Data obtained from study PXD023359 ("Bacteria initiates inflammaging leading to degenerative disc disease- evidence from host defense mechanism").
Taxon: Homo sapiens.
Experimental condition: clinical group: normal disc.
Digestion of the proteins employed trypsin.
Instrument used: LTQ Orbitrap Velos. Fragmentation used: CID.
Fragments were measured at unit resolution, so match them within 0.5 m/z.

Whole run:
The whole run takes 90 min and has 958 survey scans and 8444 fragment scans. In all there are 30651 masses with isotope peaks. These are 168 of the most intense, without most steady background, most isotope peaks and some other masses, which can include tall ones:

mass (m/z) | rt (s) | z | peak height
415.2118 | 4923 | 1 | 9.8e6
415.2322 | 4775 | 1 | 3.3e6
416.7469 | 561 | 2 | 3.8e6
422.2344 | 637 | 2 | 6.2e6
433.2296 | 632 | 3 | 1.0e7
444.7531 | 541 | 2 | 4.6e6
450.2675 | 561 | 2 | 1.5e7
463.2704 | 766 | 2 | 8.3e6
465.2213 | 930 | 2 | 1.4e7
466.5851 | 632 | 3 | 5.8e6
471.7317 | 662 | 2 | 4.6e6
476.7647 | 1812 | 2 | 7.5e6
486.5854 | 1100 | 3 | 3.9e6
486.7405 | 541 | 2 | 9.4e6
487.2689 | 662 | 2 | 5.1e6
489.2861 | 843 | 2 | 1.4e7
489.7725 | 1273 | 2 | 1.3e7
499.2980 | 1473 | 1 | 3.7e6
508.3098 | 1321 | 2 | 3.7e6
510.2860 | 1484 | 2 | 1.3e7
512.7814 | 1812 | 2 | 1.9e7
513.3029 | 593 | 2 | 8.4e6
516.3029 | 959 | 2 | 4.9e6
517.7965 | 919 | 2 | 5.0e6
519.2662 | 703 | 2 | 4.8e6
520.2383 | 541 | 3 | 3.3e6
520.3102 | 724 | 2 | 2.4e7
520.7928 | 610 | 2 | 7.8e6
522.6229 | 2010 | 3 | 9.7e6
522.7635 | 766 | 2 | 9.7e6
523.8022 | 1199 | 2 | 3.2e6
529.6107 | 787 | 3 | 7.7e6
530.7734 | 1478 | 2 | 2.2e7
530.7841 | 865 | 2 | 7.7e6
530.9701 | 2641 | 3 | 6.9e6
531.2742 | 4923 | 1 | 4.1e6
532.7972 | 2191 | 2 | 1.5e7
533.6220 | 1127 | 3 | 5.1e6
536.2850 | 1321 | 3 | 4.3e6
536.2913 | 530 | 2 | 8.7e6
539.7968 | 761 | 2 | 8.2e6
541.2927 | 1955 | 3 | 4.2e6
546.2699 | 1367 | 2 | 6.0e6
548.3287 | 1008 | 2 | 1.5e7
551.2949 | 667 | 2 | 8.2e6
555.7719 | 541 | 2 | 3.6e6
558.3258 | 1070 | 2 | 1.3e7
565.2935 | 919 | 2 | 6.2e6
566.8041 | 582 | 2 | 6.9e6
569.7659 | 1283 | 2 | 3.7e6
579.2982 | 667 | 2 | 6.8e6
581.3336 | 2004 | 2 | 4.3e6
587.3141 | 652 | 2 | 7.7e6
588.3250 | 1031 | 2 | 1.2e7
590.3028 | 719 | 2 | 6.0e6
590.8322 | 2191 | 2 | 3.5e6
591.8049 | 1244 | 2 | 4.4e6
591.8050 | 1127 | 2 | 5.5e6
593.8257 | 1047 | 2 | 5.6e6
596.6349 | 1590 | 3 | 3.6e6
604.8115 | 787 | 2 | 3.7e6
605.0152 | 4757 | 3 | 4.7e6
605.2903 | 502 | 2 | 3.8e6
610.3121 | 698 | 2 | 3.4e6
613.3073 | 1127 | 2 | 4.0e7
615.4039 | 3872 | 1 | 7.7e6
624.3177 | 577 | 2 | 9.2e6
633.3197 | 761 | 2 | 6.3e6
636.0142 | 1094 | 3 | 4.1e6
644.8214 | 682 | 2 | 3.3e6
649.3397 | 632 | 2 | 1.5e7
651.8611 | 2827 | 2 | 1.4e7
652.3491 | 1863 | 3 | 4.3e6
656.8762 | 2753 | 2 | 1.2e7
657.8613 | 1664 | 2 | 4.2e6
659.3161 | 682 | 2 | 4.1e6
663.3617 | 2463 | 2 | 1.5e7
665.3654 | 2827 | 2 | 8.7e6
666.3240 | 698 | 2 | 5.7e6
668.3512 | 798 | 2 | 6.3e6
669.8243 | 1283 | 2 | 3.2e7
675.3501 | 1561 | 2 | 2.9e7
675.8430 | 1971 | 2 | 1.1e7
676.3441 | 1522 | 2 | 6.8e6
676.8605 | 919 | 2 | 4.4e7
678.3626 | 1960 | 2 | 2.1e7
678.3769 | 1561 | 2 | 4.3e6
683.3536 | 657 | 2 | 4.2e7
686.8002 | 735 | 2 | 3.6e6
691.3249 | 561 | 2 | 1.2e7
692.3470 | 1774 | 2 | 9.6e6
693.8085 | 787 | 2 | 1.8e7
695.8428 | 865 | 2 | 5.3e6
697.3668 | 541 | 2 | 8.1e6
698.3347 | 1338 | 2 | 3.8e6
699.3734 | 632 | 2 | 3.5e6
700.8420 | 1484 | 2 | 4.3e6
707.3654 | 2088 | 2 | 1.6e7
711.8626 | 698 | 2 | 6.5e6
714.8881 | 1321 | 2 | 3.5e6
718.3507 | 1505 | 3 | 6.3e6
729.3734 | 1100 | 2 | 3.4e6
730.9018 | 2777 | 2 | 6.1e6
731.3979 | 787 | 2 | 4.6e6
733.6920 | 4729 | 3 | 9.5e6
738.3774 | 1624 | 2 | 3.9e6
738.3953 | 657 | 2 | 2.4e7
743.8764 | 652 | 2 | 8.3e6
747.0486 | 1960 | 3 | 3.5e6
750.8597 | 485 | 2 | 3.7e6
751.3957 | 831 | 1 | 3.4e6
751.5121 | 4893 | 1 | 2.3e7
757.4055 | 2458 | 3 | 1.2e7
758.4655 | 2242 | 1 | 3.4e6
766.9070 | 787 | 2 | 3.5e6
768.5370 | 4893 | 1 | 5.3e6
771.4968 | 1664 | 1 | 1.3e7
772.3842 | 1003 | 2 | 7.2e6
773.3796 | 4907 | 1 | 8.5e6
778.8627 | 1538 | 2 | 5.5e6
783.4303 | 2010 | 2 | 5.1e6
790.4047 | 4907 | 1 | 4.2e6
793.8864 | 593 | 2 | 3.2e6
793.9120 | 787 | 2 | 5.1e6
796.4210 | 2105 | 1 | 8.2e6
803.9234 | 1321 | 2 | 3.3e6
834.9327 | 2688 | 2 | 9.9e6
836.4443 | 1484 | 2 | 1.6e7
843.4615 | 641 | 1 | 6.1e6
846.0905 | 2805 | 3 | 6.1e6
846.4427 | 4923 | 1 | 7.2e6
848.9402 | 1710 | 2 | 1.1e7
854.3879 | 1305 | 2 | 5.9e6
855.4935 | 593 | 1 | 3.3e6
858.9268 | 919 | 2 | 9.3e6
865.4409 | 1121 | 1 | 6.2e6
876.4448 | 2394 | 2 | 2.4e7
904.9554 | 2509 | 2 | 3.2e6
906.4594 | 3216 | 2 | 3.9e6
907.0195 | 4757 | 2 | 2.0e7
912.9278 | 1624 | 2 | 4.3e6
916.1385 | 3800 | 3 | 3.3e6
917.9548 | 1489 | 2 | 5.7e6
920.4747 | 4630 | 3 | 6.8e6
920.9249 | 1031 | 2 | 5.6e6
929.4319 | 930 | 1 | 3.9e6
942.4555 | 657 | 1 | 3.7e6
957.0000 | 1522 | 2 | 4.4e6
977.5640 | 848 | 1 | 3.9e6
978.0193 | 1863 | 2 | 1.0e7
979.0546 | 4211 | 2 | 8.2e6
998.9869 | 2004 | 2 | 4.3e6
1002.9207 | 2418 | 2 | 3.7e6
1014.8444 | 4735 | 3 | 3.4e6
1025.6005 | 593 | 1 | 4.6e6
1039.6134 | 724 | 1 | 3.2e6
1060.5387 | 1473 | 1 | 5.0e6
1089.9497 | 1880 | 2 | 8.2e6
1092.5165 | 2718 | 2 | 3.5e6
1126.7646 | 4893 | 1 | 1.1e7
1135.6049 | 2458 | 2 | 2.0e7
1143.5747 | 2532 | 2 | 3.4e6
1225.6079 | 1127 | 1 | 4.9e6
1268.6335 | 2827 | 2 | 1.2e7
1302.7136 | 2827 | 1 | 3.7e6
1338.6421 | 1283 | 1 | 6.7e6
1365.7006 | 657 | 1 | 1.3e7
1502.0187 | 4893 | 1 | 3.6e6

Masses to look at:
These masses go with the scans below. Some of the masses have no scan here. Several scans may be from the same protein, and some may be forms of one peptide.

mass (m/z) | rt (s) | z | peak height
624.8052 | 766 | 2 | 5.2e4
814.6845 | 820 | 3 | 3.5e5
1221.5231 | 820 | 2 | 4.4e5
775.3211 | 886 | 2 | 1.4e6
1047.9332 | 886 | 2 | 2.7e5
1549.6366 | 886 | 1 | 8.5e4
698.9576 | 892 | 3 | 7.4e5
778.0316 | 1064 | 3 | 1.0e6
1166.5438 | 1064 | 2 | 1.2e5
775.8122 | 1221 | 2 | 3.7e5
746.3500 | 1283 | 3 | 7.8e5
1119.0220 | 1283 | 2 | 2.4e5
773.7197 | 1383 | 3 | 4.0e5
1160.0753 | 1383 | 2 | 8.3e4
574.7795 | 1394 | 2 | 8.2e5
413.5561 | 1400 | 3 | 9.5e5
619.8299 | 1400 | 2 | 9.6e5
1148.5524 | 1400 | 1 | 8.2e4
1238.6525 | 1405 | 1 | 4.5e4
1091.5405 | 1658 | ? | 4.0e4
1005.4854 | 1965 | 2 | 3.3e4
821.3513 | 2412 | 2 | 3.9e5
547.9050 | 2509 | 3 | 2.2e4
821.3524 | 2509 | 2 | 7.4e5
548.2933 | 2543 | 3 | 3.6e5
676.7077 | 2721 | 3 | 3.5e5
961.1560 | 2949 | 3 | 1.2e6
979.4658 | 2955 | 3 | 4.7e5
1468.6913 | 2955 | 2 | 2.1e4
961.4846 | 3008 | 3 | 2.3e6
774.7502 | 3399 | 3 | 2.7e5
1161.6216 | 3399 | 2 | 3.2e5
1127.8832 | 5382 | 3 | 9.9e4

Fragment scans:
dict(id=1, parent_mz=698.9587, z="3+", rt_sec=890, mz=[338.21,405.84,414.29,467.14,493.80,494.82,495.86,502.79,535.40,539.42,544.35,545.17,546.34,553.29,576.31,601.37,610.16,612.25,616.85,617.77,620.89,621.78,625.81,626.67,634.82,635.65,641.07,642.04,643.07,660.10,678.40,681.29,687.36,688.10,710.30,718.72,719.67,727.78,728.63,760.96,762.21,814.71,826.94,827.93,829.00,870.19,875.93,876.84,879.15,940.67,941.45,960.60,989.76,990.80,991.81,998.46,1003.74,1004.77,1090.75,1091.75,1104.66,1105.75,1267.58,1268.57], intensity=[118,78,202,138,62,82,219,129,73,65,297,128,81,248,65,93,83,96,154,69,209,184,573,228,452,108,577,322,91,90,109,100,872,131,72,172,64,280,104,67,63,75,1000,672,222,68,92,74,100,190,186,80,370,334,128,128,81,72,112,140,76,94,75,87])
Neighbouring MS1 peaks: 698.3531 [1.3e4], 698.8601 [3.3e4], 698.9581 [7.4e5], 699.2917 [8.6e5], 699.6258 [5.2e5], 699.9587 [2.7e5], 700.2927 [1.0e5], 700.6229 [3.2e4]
Proposed sequence: VDC(pam)RN(deam)TDQTYWC(pam)EYR [very likely, 85%]; alternatively VDC(pam)RNTDQ(deam)TYWC(pam)EYR [long shot, 5%]
Same sequence; the site is what is uncertain.
From: Fibroblast growth factor-binding protein 2 (FGFBP2, Q9BYJ0)
What each peak is, taking the likeliest candidate: y2 (338.21) | y3 (467.14) | y4 (641.07) | y5 (826.94) | y5²⁺ (414.29) | y6²⁺ (495.86) | y8²⁺ (610.16) | y13²⁺ (940.67) | y14²⁺ (998.46) | b5 (660.10) | b8²⁺ (502.79) | b9²⁺ (553.29) | b10 (1268.57) | b10²⁺ (634.82) | b11²⁺ (727.78) | b12²⁺ (814.71) | b13²⁺ (879.15) | y8-H2O²⁺ (601.37) | b8-H2O²⁺ (493.80) | b9-H2O²⁺ (544.35) | b10-H2O²⁺ (625.81) | b13-H2O²⁺ (870.19) | y10²⁺ or b11-H2O²⁺ (718.72) | y4 M+1 (642.04) | y5 M+1 (827.93)

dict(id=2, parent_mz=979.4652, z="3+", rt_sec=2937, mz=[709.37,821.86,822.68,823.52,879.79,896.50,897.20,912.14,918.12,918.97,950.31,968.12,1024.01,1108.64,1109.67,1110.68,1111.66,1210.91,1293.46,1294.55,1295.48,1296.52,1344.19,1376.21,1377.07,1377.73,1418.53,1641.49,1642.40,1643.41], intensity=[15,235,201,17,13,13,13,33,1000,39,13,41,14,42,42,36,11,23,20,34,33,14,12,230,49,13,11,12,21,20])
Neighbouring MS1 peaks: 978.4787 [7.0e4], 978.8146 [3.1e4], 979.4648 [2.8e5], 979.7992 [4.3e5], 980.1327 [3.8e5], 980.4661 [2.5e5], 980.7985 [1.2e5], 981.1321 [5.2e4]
Proposed sequence: GQPSM(ox)C(pam)QAFAADPKPYWNQALQELR [very likely, 90%]
From: Fibroblast growth factor-binding protein 2 (FGFBP2, Q9BYJ0)
What each peak is: y13²⁺ (821.86) | y20²⁺ (1210.91) | y23²⁺ (1376.21) | y23³⁺ (918.12) | b10 (1108.64) | b12 (1294.55) | b12 M+1 (1295.48)

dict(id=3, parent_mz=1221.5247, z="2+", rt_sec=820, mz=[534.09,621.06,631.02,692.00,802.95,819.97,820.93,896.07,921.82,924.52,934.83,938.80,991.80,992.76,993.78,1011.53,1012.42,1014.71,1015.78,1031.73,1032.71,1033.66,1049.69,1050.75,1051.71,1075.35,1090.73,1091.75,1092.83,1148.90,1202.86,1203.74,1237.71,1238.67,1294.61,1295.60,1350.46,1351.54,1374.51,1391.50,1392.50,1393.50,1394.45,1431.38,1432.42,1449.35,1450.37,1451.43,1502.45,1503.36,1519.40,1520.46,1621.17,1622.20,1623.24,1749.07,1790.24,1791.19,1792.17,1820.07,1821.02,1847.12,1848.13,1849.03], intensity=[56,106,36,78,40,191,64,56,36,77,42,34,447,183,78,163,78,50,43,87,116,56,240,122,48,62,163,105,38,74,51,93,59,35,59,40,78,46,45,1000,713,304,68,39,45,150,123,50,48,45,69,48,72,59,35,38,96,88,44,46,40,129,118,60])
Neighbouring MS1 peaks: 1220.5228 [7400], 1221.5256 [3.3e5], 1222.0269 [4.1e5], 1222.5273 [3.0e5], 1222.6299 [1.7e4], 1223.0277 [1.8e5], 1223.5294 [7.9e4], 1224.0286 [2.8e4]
Proposed sequence: GSFQC(pam)GPC(pam)QPGFVGDQASGC(pam)QR [near certain, 99%]
From: Cartilage oligomeric matrix protein (COMP, P49747)
What each peak is: y4 (534.09) | y5 (621.06) | y6 (692.00) | y7 (819.97) | y13 (1392.50) | y13-H2O (1374.51) | y14-H2O (1502.45) | b13-H2O (1432.42) | y7 M+1 (820.93) | y13 M+1 (1393.50) | y14-H2O M+1 (1503.36)

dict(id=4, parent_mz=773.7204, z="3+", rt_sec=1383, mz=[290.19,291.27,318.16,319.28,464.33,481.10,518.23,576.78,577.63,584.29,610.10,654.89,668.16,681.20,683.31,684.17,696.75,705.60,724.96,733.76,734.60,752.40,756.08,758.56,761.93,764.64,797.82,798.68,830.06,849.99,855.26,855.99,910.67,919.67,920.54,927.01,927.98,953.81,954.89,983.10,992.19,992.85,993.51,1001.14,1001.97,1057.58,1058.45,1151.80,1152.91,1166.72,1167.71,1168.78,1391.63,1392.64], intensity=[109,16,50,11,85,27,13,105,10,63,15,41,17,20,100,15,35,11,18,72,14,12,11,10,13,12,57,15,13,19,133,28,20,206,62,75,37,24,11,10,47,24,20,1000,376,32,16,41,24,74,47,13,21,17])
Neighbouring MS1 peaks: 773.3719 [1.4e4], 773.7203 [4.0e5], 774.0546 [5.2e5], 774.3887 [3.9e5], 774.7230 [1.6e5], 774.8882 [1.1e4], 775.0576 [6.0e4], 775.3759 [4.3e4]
Proposed sequence: (cam)-FLYEDQTGRPQPPSQPVFR [very likely, 85%]
From: Collagen alpha-2(XI) chain (COL11A2, P13942)
What each peak is: y8²⁺ (464.33) | y10²⁺ (576.78) | y11²⁺ (654.89) | y12²⁺ (683.31) | y14²⁺ (797.82) | y15²⁺ (855.26) | y16²⁺ (919.67) | y17²⁺ (1001.14) | b2 (318.16) | b9²⁺ (584.29) | b11²⁺ (696.75) | y8-NH3 (910.67) | a2 (290.19)

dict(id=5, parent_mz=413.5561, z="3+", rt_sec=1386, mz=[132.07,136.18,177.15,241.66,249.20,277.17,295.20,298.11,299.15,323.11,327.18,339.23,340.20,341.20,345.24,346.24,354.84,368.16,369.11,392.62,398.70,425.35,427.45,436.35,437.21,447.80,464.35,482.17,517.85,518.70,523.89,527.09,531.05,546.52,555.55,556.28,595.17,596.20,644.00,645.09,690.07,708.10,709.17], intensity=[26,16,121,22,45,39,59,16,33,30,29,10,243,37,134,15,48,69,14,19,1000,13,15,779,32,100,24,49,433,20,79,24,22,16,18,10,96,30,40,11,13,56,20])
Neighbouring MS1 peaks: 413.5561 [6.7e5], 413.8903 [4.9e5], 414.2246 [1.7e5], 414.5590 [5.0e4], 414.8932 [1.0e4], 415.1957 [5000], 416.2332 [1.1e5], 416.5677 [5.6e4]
Proposed sequence: (cam)-FYYLIHPTK [very likely, 85%]
From: Hyaluronan and proteoglycan link protein 1 (HAPLN1, P10915)
What each peak is: y3 (345.24) | y4 (482.17) | y4²⁺ (241.66) | y5 (595.17) | y6²⁺ (354.84) | y7²⁺ (436.35) | y8²⁺ (517.85) | b2 (368.16) | b3 (531.05) | b4 (644.00) | b6²⁺ (447.80) | y3-H2O (327.18) | a1 (177.15) | a2 (340.20) | b2 M+1 (369.11) | y5 M+1 (596.20) | b4 M+1 (645.09)

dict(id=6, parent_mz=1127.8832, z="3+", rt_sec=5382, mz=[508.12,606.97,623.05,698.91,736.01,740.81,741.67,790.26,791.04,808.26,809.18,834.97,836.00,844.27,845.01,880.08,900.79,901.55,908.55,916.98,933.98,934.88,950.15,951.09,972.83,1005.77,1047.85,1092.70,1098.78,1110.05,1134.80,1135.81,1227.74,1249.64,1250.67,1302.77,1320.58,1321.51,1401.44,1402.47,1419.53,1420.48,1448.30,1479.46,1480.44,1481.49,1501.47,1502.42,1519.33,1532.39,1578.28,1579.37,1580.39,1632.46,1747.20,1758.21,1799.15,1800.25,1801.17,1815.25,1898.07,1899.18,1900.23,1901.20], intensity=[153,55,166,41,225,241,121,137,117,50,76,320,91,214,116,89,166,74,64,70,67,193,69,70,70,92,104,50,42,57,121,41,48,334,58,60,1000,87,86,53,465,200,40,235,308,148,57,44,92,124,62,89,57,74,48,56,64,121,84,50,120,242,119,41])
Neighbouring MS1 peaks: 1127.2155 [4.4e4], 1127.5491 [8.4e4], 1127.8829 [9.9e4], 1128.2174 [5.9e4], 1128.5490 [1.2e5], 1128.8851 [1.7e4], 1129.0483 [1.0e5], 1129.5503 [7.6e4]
Proposed sequence: ILDEEVFEGDVQELAIVPGVQAAYESC(pam)EQK with an M+2 precursor [long shot, 35%]
From: Collagen alpha-2(XI) chain (COL11A2, P13942), if the peptide is right
What each peak is: y10 (1227.74) | y13 (1480.44) | y13²⁺ (740.81) | y14²⁺ (790.26) | b15²⁺ (844.27) | b16²⁺ (900.79) | b26²⁺ (1401.44) | y13 M+1 (1481.49)

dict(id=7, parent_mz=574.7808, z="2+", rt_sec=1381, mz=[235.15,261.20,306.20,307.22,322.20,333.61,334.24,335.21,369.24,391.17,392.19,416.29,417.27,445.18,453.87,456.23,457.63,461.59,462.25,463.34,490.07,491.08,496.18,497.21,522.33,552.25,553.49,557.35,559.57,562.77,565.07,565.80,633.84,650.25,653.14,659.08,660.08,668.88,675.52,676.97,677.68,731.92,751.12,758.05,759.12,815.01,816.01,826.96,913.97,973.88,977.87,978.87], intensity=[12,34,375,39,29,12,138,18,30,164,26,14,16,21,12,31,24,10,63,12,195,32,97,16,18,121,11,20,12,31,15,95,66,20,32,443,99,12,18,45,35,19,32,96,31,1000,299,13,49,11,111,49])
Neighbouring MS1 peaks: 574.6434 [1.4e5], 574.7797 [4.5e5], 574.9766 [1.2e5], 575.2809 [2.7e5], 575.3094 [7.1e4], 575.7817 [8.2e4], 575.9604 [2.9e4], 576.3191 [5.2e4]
Proposed sequence: (cam)-LYGVYC(pam)FR [very likely, 90%]
From: Hyaluronan and proteoglycan link protein 1 (HAPLN1, P10915)
What each peak is: y2 (322.20) | y3 (496.18) | y4 (659.08) | y5 (758.05) | y6 (815.01) | b2 (334.24) | b3 (391.17) | b4 (490.07) | b5 (653.14) | a2 (306.20) | precursor-H2O²⁺ (565.80) | b3 M+1 (392.19) | b4 M+1 (491.08) | y3 M+1 (497.21) | y4 M+1 (660.08) | y5 M+1 (759.12) | y6 M+1 (816.01)

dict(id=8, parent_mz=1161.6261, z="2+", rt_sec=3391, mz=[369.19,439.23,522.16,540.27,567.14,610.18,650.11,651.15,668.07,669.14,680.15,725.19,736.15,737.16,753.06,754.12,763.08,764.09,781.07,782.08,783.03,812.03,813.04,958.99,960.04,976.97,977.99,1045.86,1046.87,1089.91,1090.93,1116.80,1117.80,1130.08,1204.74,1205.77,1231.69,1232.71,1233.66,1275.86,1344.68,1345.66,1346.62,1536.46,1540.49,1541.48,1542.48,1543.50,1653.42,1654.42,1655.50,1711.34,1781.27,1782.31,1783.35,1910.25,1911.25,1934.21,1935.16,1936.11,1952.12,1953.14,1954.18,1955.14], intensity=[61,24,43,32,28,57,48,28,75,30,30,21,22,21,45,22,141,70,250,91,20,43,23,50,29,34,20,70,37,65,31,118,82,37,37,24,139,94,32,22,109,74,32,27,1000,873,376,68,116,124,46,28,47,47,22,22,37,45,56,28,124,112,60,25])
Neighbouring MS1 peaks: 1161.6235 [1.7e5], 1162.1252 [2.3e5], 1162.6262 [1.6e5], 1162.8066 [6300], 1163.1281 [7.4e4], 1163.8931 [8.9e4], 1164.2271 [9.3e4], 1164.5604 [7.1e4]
Proposed sequence: TPVLEQLPVLDASFSDLGAPPR [near certain, 99%]
From: Collagen alpha-2(XI) chain (COL11A2, P13942)
What each peak is: y3 (369.19) | y6 (610.18) | y7 (725.19) | b5 (540.27) | b6 (668.07) | b7 (781.07) | b5-H2O (522.16) | b6-H2O (650.11) | b6 M+1 (669.14) | b7 M+1 (782.08)

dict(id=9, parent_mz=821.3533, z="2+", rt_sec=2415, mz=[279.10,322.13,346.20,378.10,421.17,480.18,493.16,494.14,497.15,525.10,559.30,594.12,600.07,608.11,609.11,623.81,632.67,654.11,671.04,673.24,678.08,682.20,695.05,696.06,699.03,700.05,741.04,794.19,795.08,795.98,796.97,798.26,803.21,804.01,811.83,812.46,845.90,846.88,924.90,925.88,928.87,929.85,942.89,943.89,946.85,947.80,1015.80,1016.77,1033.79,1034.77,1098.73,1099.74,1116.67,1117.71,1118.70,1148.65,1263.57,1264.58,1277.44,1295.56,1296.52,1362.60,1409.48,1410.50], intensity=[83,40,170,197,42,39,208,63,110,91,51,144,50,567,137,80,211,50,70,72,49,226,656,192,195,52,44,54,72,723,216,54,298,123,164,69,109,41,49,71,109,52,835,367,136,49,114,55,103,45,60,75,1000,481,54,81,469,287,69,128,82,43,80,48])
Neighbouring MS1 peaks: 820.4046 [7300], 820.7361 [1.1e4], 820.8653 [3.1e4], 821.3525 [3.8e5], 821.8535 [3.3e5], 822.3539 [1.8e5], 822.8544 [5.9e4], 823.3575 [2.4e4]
Proposed sequence: YDVFC(pam)FTSNFN(deam)GR [toss-up, 60%]; alternatively YDVFC(pam)FTSN(deam)FNGR [long shot, 30%]
Same sequence; the site is what is uncertain.
From: Hyaluronan and proteoglycan link protein 1 (HAPLN1, P10915)
What each peak is, taking the likeliest candidate: y5 (608.11) | y6 (695.05) | y7 (795.98) | y9²⁺ (559.30) | y10²⁺ (632.67) | b2 (279.10) | b3 (378.10) | b4 (525.10) | b5 (699.03) | b9 (1148.65) | b10 (1295.56) | y6-NH3 (678.08) | b10-H2O (1277.44) | a4 (497.15) | y11²⁺ or b5-NH3 (682.20) | precursor-H2O²⁺ (812.46) | y5 M+1 (609.11) | y6 M+1 (696.06) | b5 M+1 (700.05) | y7 M+1 (796.97) | b10 M+1 (1296.52)

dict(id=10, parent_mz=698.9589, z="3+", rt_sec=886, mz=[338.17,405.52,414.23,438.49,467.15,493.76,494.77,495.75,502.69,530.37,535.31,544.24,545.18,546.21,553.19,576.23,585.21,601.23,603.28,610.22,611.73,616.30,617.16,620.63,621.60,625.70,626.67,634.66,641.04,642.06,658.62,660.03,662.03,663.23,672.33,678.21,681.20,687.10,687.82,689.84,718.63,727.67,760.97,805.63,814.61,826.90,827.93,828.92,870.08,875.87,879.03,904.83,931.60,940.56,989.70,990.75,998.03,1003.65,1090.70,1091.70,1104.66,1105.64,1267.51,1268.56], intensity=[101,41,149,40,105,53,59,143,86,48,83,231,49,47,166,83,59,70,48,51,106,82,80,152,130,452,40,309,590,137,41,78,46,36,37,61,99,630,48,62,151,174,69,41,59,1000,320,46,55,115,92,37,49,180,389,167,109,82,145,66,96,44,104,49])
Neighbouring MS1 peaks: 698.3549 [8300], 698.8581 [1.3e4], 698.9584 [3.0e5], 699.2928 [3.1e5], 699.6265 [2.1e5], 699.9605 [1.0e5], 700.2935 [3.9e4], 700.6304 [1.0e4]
Same precursor as scan 1 and at about the same time. The peaks in common include that scan's y2, y3, y4, y5, y5²⁺, y6²⁺, y8²⁺ and y13²⁺.
Proposed sequence: VDC(pam)RN(deam)TDQTYWC(pam)EYR [very likely, 85%]; alternatively VDC(pam)RNTDQ(deam)TYWC(pam)EYR [long shot, 5%]
Same sequence; the site is what is uncertain.
From: Fibroblast growth factor-binding protein 2 (FGFBP2, Q9BYJ0)
What each peak is, taking the likeliest candidate: y2 (338.17) | y3 (467.15) | y4 (641.04) | y5 (826.90) | y5²⁺ (414.23) | y6²⁺ (495.75) | y8²⁺ (610.22) | y13²⁺ (940.56) | b7²⁺ (438.49) | b8²⁺ (502.69) | b9²⁺ (553.19) | b10²⁺ (634.66) | b11²⁺ (727.67) | b12²⁺ (814.61) | b13²⁺ (879.03) | b9-H2O²⁺ (544.24) | b10-H2O²⁺ (625.70) | y10²⁺ or b11-H2O²⁺ (718.63) | y4 M+1 (642.06) | y5 M+1 (827.93)

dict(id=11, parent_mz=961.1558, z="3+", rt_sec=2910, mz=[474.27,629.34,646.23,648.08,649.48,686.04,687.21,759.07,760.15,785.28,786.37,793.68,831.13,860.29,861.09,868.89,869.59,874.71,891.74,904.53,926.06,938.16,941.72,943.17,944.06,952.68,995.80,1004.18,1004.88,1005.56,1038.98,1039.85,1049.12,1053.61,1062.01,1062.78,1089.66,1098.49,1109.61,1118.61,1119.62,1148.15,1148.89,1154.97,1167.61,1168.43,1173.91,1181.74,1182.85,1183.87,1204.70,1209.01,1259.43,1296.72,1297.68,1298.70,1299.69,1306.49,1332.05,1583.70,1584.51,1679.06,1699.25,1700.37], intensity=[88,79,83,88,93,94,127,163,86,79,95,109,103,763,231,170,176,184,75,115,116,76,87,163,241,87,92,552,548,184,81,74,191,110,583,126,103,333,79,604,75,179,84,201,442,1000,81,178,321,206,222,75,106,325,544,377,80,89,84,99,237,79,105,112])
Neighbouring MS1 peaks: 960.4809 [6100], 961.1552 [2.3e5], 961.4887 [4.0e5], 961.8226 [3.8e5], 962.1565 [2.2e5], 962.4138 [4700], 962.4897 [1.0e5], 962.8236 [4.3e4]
Proposed sequence: AFQTVVLDPEGDAQIDPNWVVLNQGR [very likely, 90%]
From: Cartilage oligomeric matrix protein (COMP, P49747)
What each peak is: y4 (474.27) | y10 (1182.85) | y11 (1297.68) | y11²⁺ (649.48) | y16²⁺ (891.74) | y18²⁺ (1004.88) | y19²⁺ (1062.01) | y20²⁺ (1118.61) | y21²⁺ (1168.43) | b8 (874.71) | b19²⁺ (1049.12) | b20²⁺ (1098.49) | b21²⁺ (1148.15) | b22²⁺ (1204.70) | y18-H2O²⁺ (995.80) | y20-H2O²⁺ (1109.61) | y23-H2O²⁺ (1259.43) | b6-NH3 (629.34) | b20-H2O²⁺ (1089.66) | y10 M+1 (1183.87) | y11 M+1 (1298.70)

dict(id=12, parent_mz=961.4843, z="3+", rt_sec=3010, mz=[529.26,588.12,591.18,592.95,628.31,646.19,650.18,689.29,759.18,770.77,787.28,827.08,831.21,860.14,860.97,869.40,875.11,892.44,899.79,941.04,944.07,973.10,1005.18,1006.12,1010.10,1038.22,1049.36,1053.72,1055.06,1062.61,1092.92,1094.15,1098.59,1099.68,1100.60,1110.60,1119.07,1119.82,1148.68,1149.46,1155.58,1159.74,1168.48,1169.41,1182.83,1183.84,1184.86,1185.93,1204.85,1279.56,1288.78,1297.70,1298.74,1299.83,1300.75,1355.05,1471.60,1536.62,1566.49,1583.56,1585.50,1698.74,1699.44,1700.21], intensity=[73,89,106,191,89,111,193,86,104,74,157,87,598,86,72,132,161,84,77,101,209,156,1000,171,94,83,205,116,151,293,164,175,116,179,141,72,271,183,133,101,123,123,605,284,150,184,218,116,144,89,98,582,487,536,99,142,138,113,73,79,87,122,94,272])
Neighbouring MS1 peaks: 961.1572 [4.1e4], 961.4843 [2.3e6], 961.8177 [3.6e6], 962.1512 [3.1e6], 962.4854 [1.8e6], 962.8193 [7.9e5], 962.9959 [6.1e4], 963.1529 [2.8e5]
Proposed sequence: AFQTVVLDPEGDAQIDPNWVVLN(deam)QGR [toss-up, 40%]; alternatively AFQTVVLDPEGDAQIDPN(deam)WVVLNQGR [long shot, 20%]; alternatively AFQTVVLDPEGDAQIDPNWVVLNQ(deam)GR [long shot, 20%]
Same sequence; the site is what is uncertain.
From: Cartilage oligomeric matrix protein (COMP, P49747), if the peptide is right
What each peak is, taking the likeliest candidate: y10 (1183.84) | y11²⁺ (650.18) | y13²⁺ (770.77) | y16²⁺ (892.44) | y18²⁺ (1005.18) | y19²⁺ (1062.61) | y20²⁺ (1119.07) | y21²⁺ (1168.48) | b19²⁺ (1049.36) | b20²⁺ (1098.59) | b22²⁺ (1204.85) | b25²⁺ (1355.05) | b5-H2O (529.26)

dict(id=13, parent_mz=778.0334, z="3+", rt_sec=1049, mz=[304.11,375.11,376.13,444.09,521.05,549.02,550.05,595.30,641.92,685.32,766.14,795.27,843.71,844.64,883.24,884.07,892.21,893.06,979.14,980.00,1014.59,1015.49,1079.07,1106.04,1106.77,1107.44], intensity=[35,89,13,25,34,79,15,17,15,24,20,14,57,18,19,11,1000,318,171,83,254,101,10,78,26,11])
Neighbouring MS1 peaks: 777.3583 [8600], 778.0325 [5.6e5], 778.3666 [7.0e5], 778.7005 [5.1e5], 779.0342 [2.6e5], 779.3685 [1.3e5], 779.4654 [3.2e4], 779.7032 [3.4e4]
Proposed sequence: C(pam)EAC(pam)PPGYSGPTHQGVGLAFAK [very likely, 90%]
From: Cartilage oligomeric matrix protein (COMP, P49747)
What each peak is: y14²⁺ (685.32) | y19²⁺ (979.14) | b2 (304.11) | b3 (375.11) | b4 (549.02) | b10 (1107.44) | b17²⁺ or y18²⁺ (892.21) | b3 M+1 (376.13) | b4 M+1 (550.05)

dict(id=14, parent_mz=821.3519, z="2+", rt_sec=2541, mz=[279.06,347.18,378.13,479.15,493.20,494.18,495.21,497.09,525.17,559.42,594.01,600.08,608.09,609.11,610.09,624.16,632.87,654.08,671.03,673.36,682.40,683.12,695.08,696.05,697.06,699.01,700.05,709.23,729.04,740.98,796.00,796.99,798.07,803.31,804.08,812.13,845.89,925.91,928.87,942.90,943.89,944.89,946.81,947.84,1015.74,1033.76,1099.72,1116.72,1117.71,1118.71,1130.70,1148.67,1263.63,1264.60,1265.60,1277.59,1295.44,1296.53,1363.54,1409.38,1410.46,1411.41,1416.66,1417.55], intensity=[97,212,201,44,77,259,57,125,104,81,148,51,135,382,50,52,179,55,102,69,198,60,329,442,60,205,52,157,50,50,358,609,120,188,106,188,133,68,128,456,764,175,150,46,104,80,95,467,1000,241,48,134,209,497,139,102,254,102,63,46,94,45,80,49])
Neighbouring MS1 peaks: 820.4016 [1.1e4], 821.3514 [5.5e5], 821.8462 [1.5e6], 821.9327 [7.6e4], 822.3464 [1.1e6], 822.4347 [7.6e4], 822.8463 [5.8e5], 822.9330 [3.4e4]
Proposed sequence: YDVFC(pam)FTSNFN(deam)GR [very likely, 95%]
From: Hyaluronan and proteoglycan link protein 1 (HAPLN1, P10915)
What each peak is: y3 (347.18) | y4 (494.18) | y5 (608.09) | y6 (695.08) | y7 (796.00) | y9 (1117.71) | y9²⁺ (559.42) | y10 (1264.60) | y10²⁺ (632.87) | y11 (1363.54) | y11²⁺ (682.40) | b2 (279.06) | b3 (378.13) | b4 (525.17) | b5 (699.01) | b9 (1148.67) | b10 (1295.44) | b11 (1410.46) | y11-H2O²⁺ (673.36) | b10-H2O (1277.59) | a4 (497.09) | precursor-H2O²⁺ (812.13) | y4 M+1 (495.21) | b5 M+1 (700.05) | y9 M+1 (1118.71) | y10 M+1 (1265.60) | b10 M+1 (1296.53) | b11 M+1 (1411.41)

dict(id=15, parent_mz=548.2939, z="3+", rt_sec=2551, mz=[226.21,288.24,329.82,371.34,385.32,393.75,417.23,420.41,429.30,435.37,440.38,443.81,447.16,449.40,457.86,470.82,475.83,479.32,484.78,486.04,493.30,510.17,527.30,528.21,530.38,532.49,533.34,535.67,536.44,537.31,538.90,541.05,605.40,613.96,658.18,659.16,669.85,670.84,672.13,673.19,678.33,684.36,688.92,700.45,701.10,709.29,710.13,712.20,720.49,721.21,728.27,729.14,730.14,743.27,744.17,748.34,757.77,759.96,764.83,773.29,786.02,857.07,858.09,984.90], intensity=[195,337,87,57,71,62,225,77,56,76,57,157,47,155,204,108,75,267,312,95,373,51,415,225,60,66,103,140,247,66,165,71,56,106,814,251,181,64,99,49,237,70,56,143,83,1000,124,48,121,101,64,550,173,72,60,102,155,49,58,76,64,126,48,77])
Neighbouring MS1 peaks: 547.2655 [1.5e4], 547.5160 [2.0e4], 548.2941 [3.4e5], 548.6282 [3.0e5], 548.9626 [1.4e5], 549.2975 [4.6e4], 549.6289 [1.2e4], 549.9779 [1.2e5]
Proposed sequence: PKPYWNQALQELR [near certain, 99%]
From: Fibroblast growth factor-binding protein 2 (FGFBP2, Q9BYJ0)
What each peak is: y2 (288.24) | y3 (417.23) | y5 (658.18) | y5²⁺ (329.82) | y6 (729.14) | y7²⁺ (429.30) | y11²⁺ (709.29) | y12²⁺ (773.29) | b2 (226.21) | b5 (672.13) | b6²⁺ (393.75) | b7²⁺ (457.86) | b8²⁺ (493.30) | b10²⁺ (613.96) | b11²⁺ (678.33) | y11-H2O²⁺ (700.45) | b4 or y8²⁺ (486.04) | y5 M+1 (659.16) | b5 M+1 (673.19) | y6 M+1 (730.14)

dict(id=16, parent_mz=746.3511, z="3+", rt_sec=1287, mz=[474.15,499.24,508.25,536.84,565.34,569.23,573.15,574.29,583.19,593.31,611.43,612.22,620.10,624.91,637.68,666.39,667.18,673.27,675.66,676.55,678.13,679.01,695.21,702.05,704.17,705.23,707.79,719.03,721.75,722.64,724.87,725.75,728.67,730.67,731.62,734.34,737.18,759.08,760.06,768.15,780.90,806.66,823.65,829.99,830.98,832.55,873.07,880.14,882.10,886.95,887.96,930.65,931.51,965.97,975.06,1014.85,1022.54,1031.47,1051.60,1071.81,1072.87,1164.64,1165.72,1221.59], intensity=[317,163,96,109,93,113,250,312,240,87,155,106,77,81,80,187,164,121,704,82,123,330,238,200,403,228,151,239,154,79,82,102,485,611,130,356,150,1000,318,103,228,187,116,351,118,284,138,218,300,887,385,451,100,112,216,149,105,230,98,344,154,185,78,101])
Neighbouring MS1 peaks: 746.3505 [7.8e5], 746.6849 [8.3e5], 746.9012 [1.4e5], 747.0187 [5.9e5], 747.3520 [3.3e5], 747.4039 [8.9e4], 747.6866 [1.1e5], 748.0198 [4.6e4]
Proposed sequence: DSC(pam)TM(ox)RPSSLGQGAGEVWLR [near certain, 99%]
From: Fibroblast growth factor-binding protein 2 (FGFBP2, Q9BYJ0)
What each peak is: y3 (474.15) | y4 (573.15) | y5 (702.05) | y6 (759.08) | y7 (829.99) | y9²⁺ (508.25) | y10²⁺ (536.84) | y11²⁺ (593.31) | y14²⁺ (728.67) | y15²⁺ (806.66) | y16²⁺ (880.14) | y17²⁺ (930.65) | y18³⁺ (679.01) | b5 (624.91) | b6 (780.90) | b10²⁺ (583.19) | b11²⁺ (611.43) | b12²⁺ (675.66) | b13²⁺ (704.17) | b15²⁺ (768.15) | b16²⁺ (832.55) | b17²⁺ (882.10) | b18²⁺ (975.06) | b14-H2O²⁺ (730.67) | y6 M+1 (760.06) | y7 M+1 (830.98)

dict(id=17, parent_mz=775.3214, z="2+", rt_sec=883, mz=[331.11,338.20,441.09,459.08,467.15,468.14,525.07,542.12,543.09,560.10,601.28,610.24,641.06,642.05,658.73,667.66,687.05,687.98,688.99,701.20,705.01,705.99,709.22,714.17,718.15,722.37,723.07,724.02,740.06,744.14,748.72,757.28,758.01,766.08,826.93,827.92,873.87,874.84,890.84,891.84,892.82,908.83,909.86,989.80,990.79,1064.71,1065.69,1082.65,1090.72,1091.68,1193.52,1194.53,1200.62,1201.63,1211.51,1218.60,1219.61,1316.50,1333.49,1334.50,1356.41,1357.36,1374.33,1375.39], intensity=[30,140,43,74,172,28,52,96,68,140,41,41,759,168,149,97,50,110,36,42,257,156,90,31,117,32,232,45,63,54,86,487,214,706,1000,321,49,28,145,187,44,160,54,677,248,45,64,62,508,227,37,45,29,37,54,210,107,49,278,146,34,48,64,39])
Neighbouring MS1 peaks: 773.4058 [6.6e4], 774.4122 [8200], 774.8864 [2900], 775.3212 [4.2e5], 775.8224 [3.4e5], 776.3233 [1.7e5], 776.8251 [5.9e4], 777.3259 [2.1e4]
Compared with scan 1, the neutral mass is about 545.23 Da lighter. The peaks in common include scan 1's y2, y3, y4, y5 and y8²⁺. Moved by the same mass, divided by the ion's charge: scan 1's b10 to 723.07 (b6 here), y13²⁺ to 667.66 (y9²⁺ here).
Proposed sequence: NTDQTYWC(pam)EYR [near certain, 99%]
From: Fibroblast growth factor-binding protein 2 (FGFBP2, Q9BYJ0)
What each peak is: y2 (338.20) | y3 (467.15) | y4 (641.06) | y5 (826.93) | y8²⁺ (610.24) | y9²⁺ (667.66) | y10²⁺ (718.15) | b3 (331.11) | b4 (459.08) | b5 (560.10) | b6 (723.07) | y9-H2O (1316.50) | y9-H2O²⁺ (658.73) | y10-H2O²⁺ (709.22) | b4-H2O (441.09) | b5-H2O (542.12) | b9-H2O (1194.53) | b10-H2O (1357.36) | precursor-H2O²⁺ (766.08) | y3 M+1 (468.14) | y4 M+1 (642.05) | b6 M+1 (724.02) | y5 M+1 (827.92)

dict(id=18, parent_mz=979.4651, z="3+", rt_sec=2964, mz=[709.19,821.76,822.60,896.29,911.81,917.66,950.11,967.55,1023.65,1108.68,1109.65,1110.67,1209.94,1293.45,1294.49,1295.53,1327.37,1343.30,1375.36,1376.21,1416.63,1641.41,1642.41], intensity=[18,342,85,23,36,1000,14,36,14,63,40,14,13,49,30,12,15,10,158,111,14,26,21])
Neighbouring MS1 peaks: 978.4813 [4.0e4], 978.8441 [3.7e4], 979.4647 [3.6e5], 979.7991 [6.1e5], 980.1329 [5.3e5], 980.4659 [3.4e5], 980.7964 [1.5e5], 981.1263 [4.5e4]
Same precursor as scan 2 and at about the same time. Recurring here: that scan's b10, y13²⁺ and y23³⁺.
Proposed sequence: GQPSM(ox)C(pam)QAFAADPKPYWNQALQELR [very likely, 90%]
From: Fibroblast growth factor-binding protein 2 (FGFBP2, Q9BYJ0)
What each peak is: y13²⁺ (821.76) | y23³⁺ (917.66) | b10 (1108.68) | y23-H2O³⁺ (911.81) | b10 M+1 (1109.65)

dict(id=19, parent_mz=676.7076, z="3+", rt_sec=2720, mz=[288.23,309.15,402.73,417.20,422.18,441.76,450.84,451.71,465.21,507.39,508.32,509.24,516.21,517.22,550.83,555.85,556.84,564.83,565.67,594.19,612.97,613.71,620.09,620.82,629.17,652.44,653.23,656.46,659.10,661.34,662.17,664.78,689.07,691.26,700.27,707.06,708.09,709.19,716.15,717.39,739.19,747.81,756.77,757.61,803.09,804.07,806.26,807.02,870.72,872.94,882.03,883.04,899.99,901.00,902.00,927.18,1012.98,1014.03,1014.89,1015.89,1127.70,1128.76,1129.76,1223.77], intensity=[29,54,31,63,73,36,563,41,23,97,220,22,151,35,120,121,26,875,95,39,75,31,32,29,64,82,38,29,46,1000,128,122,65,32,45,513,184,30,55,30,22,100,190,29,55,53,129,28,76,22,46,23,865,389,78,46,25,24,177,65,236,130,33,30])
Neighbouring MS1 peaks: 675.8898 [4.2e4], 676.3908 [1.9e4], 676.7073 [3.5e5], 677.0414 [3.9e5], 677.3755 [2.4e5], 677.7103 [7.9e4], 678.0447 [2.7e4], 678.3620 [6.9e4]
Proposed sequence: APEYTEPLGGLQRSLKIR [likely, 80%]
From: Breast cancer metastasis-suppressor 1 (BRMS1, Q9HCU9), if the peptide is right
What each peak is: y2 (288.23) | y7²⁺ (450.84) | y8²⁺ (507.39) | y10 (1127.70) | b6 (691.26) | b10²⁺ (508.32) | b13²⁺ (707.06) | b11²⁺ or y10²⁺ (564.83)

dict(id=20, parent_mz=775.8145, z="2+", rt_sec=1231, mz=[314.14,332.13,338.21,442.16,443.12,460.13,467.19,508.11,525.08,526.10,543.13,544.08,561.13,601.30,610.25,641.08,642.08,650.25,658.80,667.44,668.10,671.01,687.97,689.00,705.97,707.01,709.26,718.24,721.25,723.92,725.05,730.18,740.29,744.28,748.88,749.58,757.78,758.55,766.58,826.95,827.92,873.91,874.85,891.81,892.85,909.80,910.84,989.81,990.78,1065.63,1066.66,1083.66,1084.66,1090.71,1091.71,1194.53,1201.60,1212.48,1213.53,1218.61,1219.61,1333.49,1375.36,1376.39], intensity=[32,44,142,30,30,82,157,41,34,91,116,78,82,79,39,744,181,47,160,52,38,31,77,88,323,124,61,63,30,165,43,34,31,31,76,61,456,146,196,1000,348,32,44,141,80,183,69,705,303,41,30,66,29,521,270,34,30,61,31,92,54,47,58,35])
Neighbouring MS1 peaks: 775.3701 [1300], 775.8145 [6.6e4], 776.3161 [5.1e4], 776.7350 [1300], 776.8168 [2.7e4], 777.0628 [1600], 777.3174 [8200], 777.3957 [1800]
Against scan 17, the neutral mass is about 0.99 Da heavier. Recurring here: scan 17's y2, y3, y4, y5, y8²⁺ and y10²⁺.
Proposed sequence: N(deam)TDQTYWC(pam)EYR [near certain, 98%]
From: Fibroblast growth factor-binding protein 2 (FGFBP2, Q9BYJ0)
What each peak is: y2 (338.21) | y3 (467.19) | y4 (641.08) | y5 (826.95) | y8²⁺ (610.25) | y10²⁺ (718.24) | b3 (332.13) | b4 (460.13) | b5 (561.13) | y8-H2O (1201.60) | y9-H2O²⁺ (658.80) | b3-H2O (314.14) | b4-H2O (442.16) | b5-H2O (543.13) | precursor-H2O²⁺ (766.58) | y4 M+1 (642.08) | y5 M+1 (827.92)

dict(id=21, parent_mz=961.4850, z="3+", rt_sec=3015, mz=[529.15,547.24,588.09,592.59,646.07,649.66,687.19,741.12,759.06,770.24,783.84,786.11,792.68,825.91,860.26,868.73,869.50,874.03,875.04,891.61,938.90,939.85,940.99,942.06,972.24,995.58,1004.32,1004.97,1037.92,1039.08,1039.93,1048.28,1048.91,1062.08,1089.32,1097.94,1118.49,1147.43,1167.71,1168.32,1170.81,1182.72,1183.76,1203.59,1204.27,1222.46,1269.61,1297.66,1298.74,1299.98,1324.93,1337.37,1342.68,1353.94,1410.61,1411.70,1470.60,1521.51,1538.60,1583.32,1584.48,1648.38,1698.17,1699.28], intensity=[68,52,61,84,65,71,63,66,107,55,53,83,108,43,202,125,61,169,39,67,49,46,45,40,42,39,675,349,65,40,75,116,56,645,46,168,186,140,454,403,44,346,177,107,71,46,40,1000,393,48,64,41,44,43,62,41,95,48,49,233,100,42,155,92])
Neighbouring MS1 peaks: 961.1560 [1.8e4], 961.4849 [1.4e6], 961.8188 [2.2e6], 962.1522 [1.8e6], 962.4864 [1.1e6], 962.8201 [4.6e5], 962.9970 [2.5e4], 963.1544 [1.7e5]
Against scan 11, the neutral mass is about 0.99 Da heavier. Shared peaks include that scan's b19²⁺, b22²⁺, y11²⁺, y16²⁺, y18²⁺, y19²⁺ and y21²⁺.
Proposed sequence: AFQTVVLDPEGDAQIDPNWVVLN(deam)QGR [toss-up, 60%]; alternatively AFQTVVLDPEGDAQIDPNWVVLNQ(deam)GR [long shot, 30%]
Same sequence; the site is what is uncertain.
From: Cartilage oligomeric matrix protein (COMP, P49747)
What each peak is, taking the likeliest candidate: y5 (588.09) | y6 (687.19) | y7 (786.11) | y8 (972.24) | y10²⁺ (592.59) | y11²⁺ (649.66) | y13²⁺ (770.24) | y16²⁺ (891.61) | y18²⁺ (1004.97) | y19²⁺ (1062.08) | y21²⁺ (1168.32) | b6 (646.07) | b7 (759.06) | b8 (874.03) | b15²⁺ (792.68) | b19²⁺ (1048.91) | b22²⁺ (1204.27) | y13-H2O (1521.51) | b5-H2O (529.15) | b7-H2O (741.12) | b19-H2O²⁺ (1039.93) | b20-H2O²⁺ (1089.32) | b8 M+1 (875.04)

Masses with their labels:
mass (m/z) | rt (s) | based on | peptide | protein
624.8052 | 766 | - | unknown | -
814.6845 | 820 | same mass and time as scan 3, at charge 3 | GSFQC(pam)GPC(pam)QPGFVGDQASGC(pam)QR | COMP
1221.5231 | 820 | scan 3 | GSFQC(pam)GPC(pam)QPGFVGDQASGC(pam)QR | COMP
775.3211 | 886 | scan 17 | NTDQTYWC(pam)EYR | FGFBP2
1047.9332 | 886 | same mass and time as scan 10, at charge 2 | VDC(pam)RN(deam)TDQTYWC(pam)EYR (site uncertain) | FGFBP2
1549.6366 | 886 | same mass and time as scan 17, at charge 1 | NTDQTYWC(pam)EYR | FGFBP2
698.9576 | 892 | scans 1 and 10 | VDC(pam)RN(deam)TDQTYWC(pam)EYR (site uncertain) | FGFBP2
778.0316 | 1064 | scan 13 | C(pam)EAC(pam)PPGYSGPTHQGVGLAFAK | COMP
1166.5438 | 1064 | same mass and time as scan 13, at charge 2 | C(pam)EAC(pam)PPGYSGPTHQGVGLAFAK | COMP
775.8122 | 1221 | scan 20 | N(deam)TDQTYWC(pam)EYR | FGFBP2
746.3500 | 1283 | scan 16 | DSC(pam)TM(ox)RPSSLGQGAGEVWLR | FGFBP2
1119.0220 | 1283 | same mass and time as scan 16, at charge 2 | DSC(pam)TM(ox)RPSSLGQGAGEVWLR | FGFBP2
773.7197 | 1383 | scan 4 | (cam)-FLYEDQTGRPQPPSQPVFR | COL11A2
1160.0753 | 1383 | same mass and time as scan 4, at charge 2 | (cam)-FLYEDQTGRPQPPSQPVFR | COL11A2
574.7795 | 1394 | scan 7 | (cam)-LYGVYC(pam)FR | HAPLN1
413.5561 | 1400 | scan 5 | (cam)-FYYLIHPTK | HAPLN1
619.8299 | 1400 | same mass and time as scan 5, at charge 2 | (cam)-FYYLIHPTK | HAPLN1
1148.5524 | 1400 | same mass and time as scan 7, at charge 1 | (cam)-LYGVYC(pam)FR | HAPLN1
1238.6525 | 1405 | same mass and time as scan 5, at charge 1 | (cam)-FYYLIHPTK | HAPLN1
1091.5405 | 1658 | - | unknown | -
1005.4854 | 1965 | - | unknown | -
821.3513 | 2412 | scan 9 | YDVFC(pam)FTSNFN(deam)GR (site uncertain) | HAPLN1
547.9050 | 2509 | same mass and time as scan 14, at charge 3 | YDVFC(pam)FTSNFN(deam)GR | HAPLN1
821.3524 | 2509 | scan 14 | YDVFC(pam)FTSNFN(deam)GR | HAPLN1
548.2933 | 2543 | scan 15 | PKPYWNQALQELR | FGFBP2
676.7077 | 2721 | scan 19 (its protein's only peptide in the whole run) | APEYTEPLGGLQRSLKIR (uncertain) | BRMS1, if the peptide is right (rests on one peptide)
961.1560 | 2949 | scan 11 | AFQTVVLDPEGDAQIDPNWVVLNQGR | COMP
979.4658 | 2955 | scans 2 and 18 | GQPSM(ox)C(pam)QAFAADPKPYWNQALQELR | FGFBP2
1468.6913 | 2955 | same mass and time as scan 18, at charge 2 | GQPSM(ox)C(pam)QAFAADPKPYWNQALQELR | FGFBP2
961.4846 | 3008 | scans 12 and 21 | AFQTVVLDPEGDAQIDPNWVVLN(deam)QGR (site uncertain) | COMP
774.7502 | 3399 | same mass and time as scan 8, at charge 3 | TPVLEQLPVLDASFSDLGAPPR | COL11A2
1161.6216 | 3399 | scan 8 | TPVLEQLPVLDASFSDLGAPPR | COL11A2
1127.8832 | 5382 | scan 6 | ILDEEVFEGDVQELAIVPGVQAAYESC(pam)EQK with an M+2 precursor (only a guess) | COL11A2, if the peptide is right

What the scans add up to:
- Scans 1, 2, 10, 15, 16, 17, 18 and 20: 5 peptides of Fibroblast growth factor-binding protein 2 (FGFBP2, Q9BYJ0). These scans cover residues 41-100 of its 223 residues.
- Scans 3, 11, 13 and 21: 3 peptides of Cartilage oligomeric matrix protein (COMP, P49747). These scans cover residues 151-172, 202-223 and 533-558 of its 757 residues. Scan 12 may belong here too.
- Scans 4 and 8: 2 peptides of Collagen alpha-2(XI) chain (COL11A2, P13942). These scans cover residues 122-140 and 1702-1723 of its 1736 residues. Scan 6 may belong here too.
- Scans 5, 7, 9 and 14: 3 peptides of Hyaluronan and proteoglycan link protein 1 (HAPLN1, P10915). These scans cover residues 248-269 and 344-351 of its 354 residues.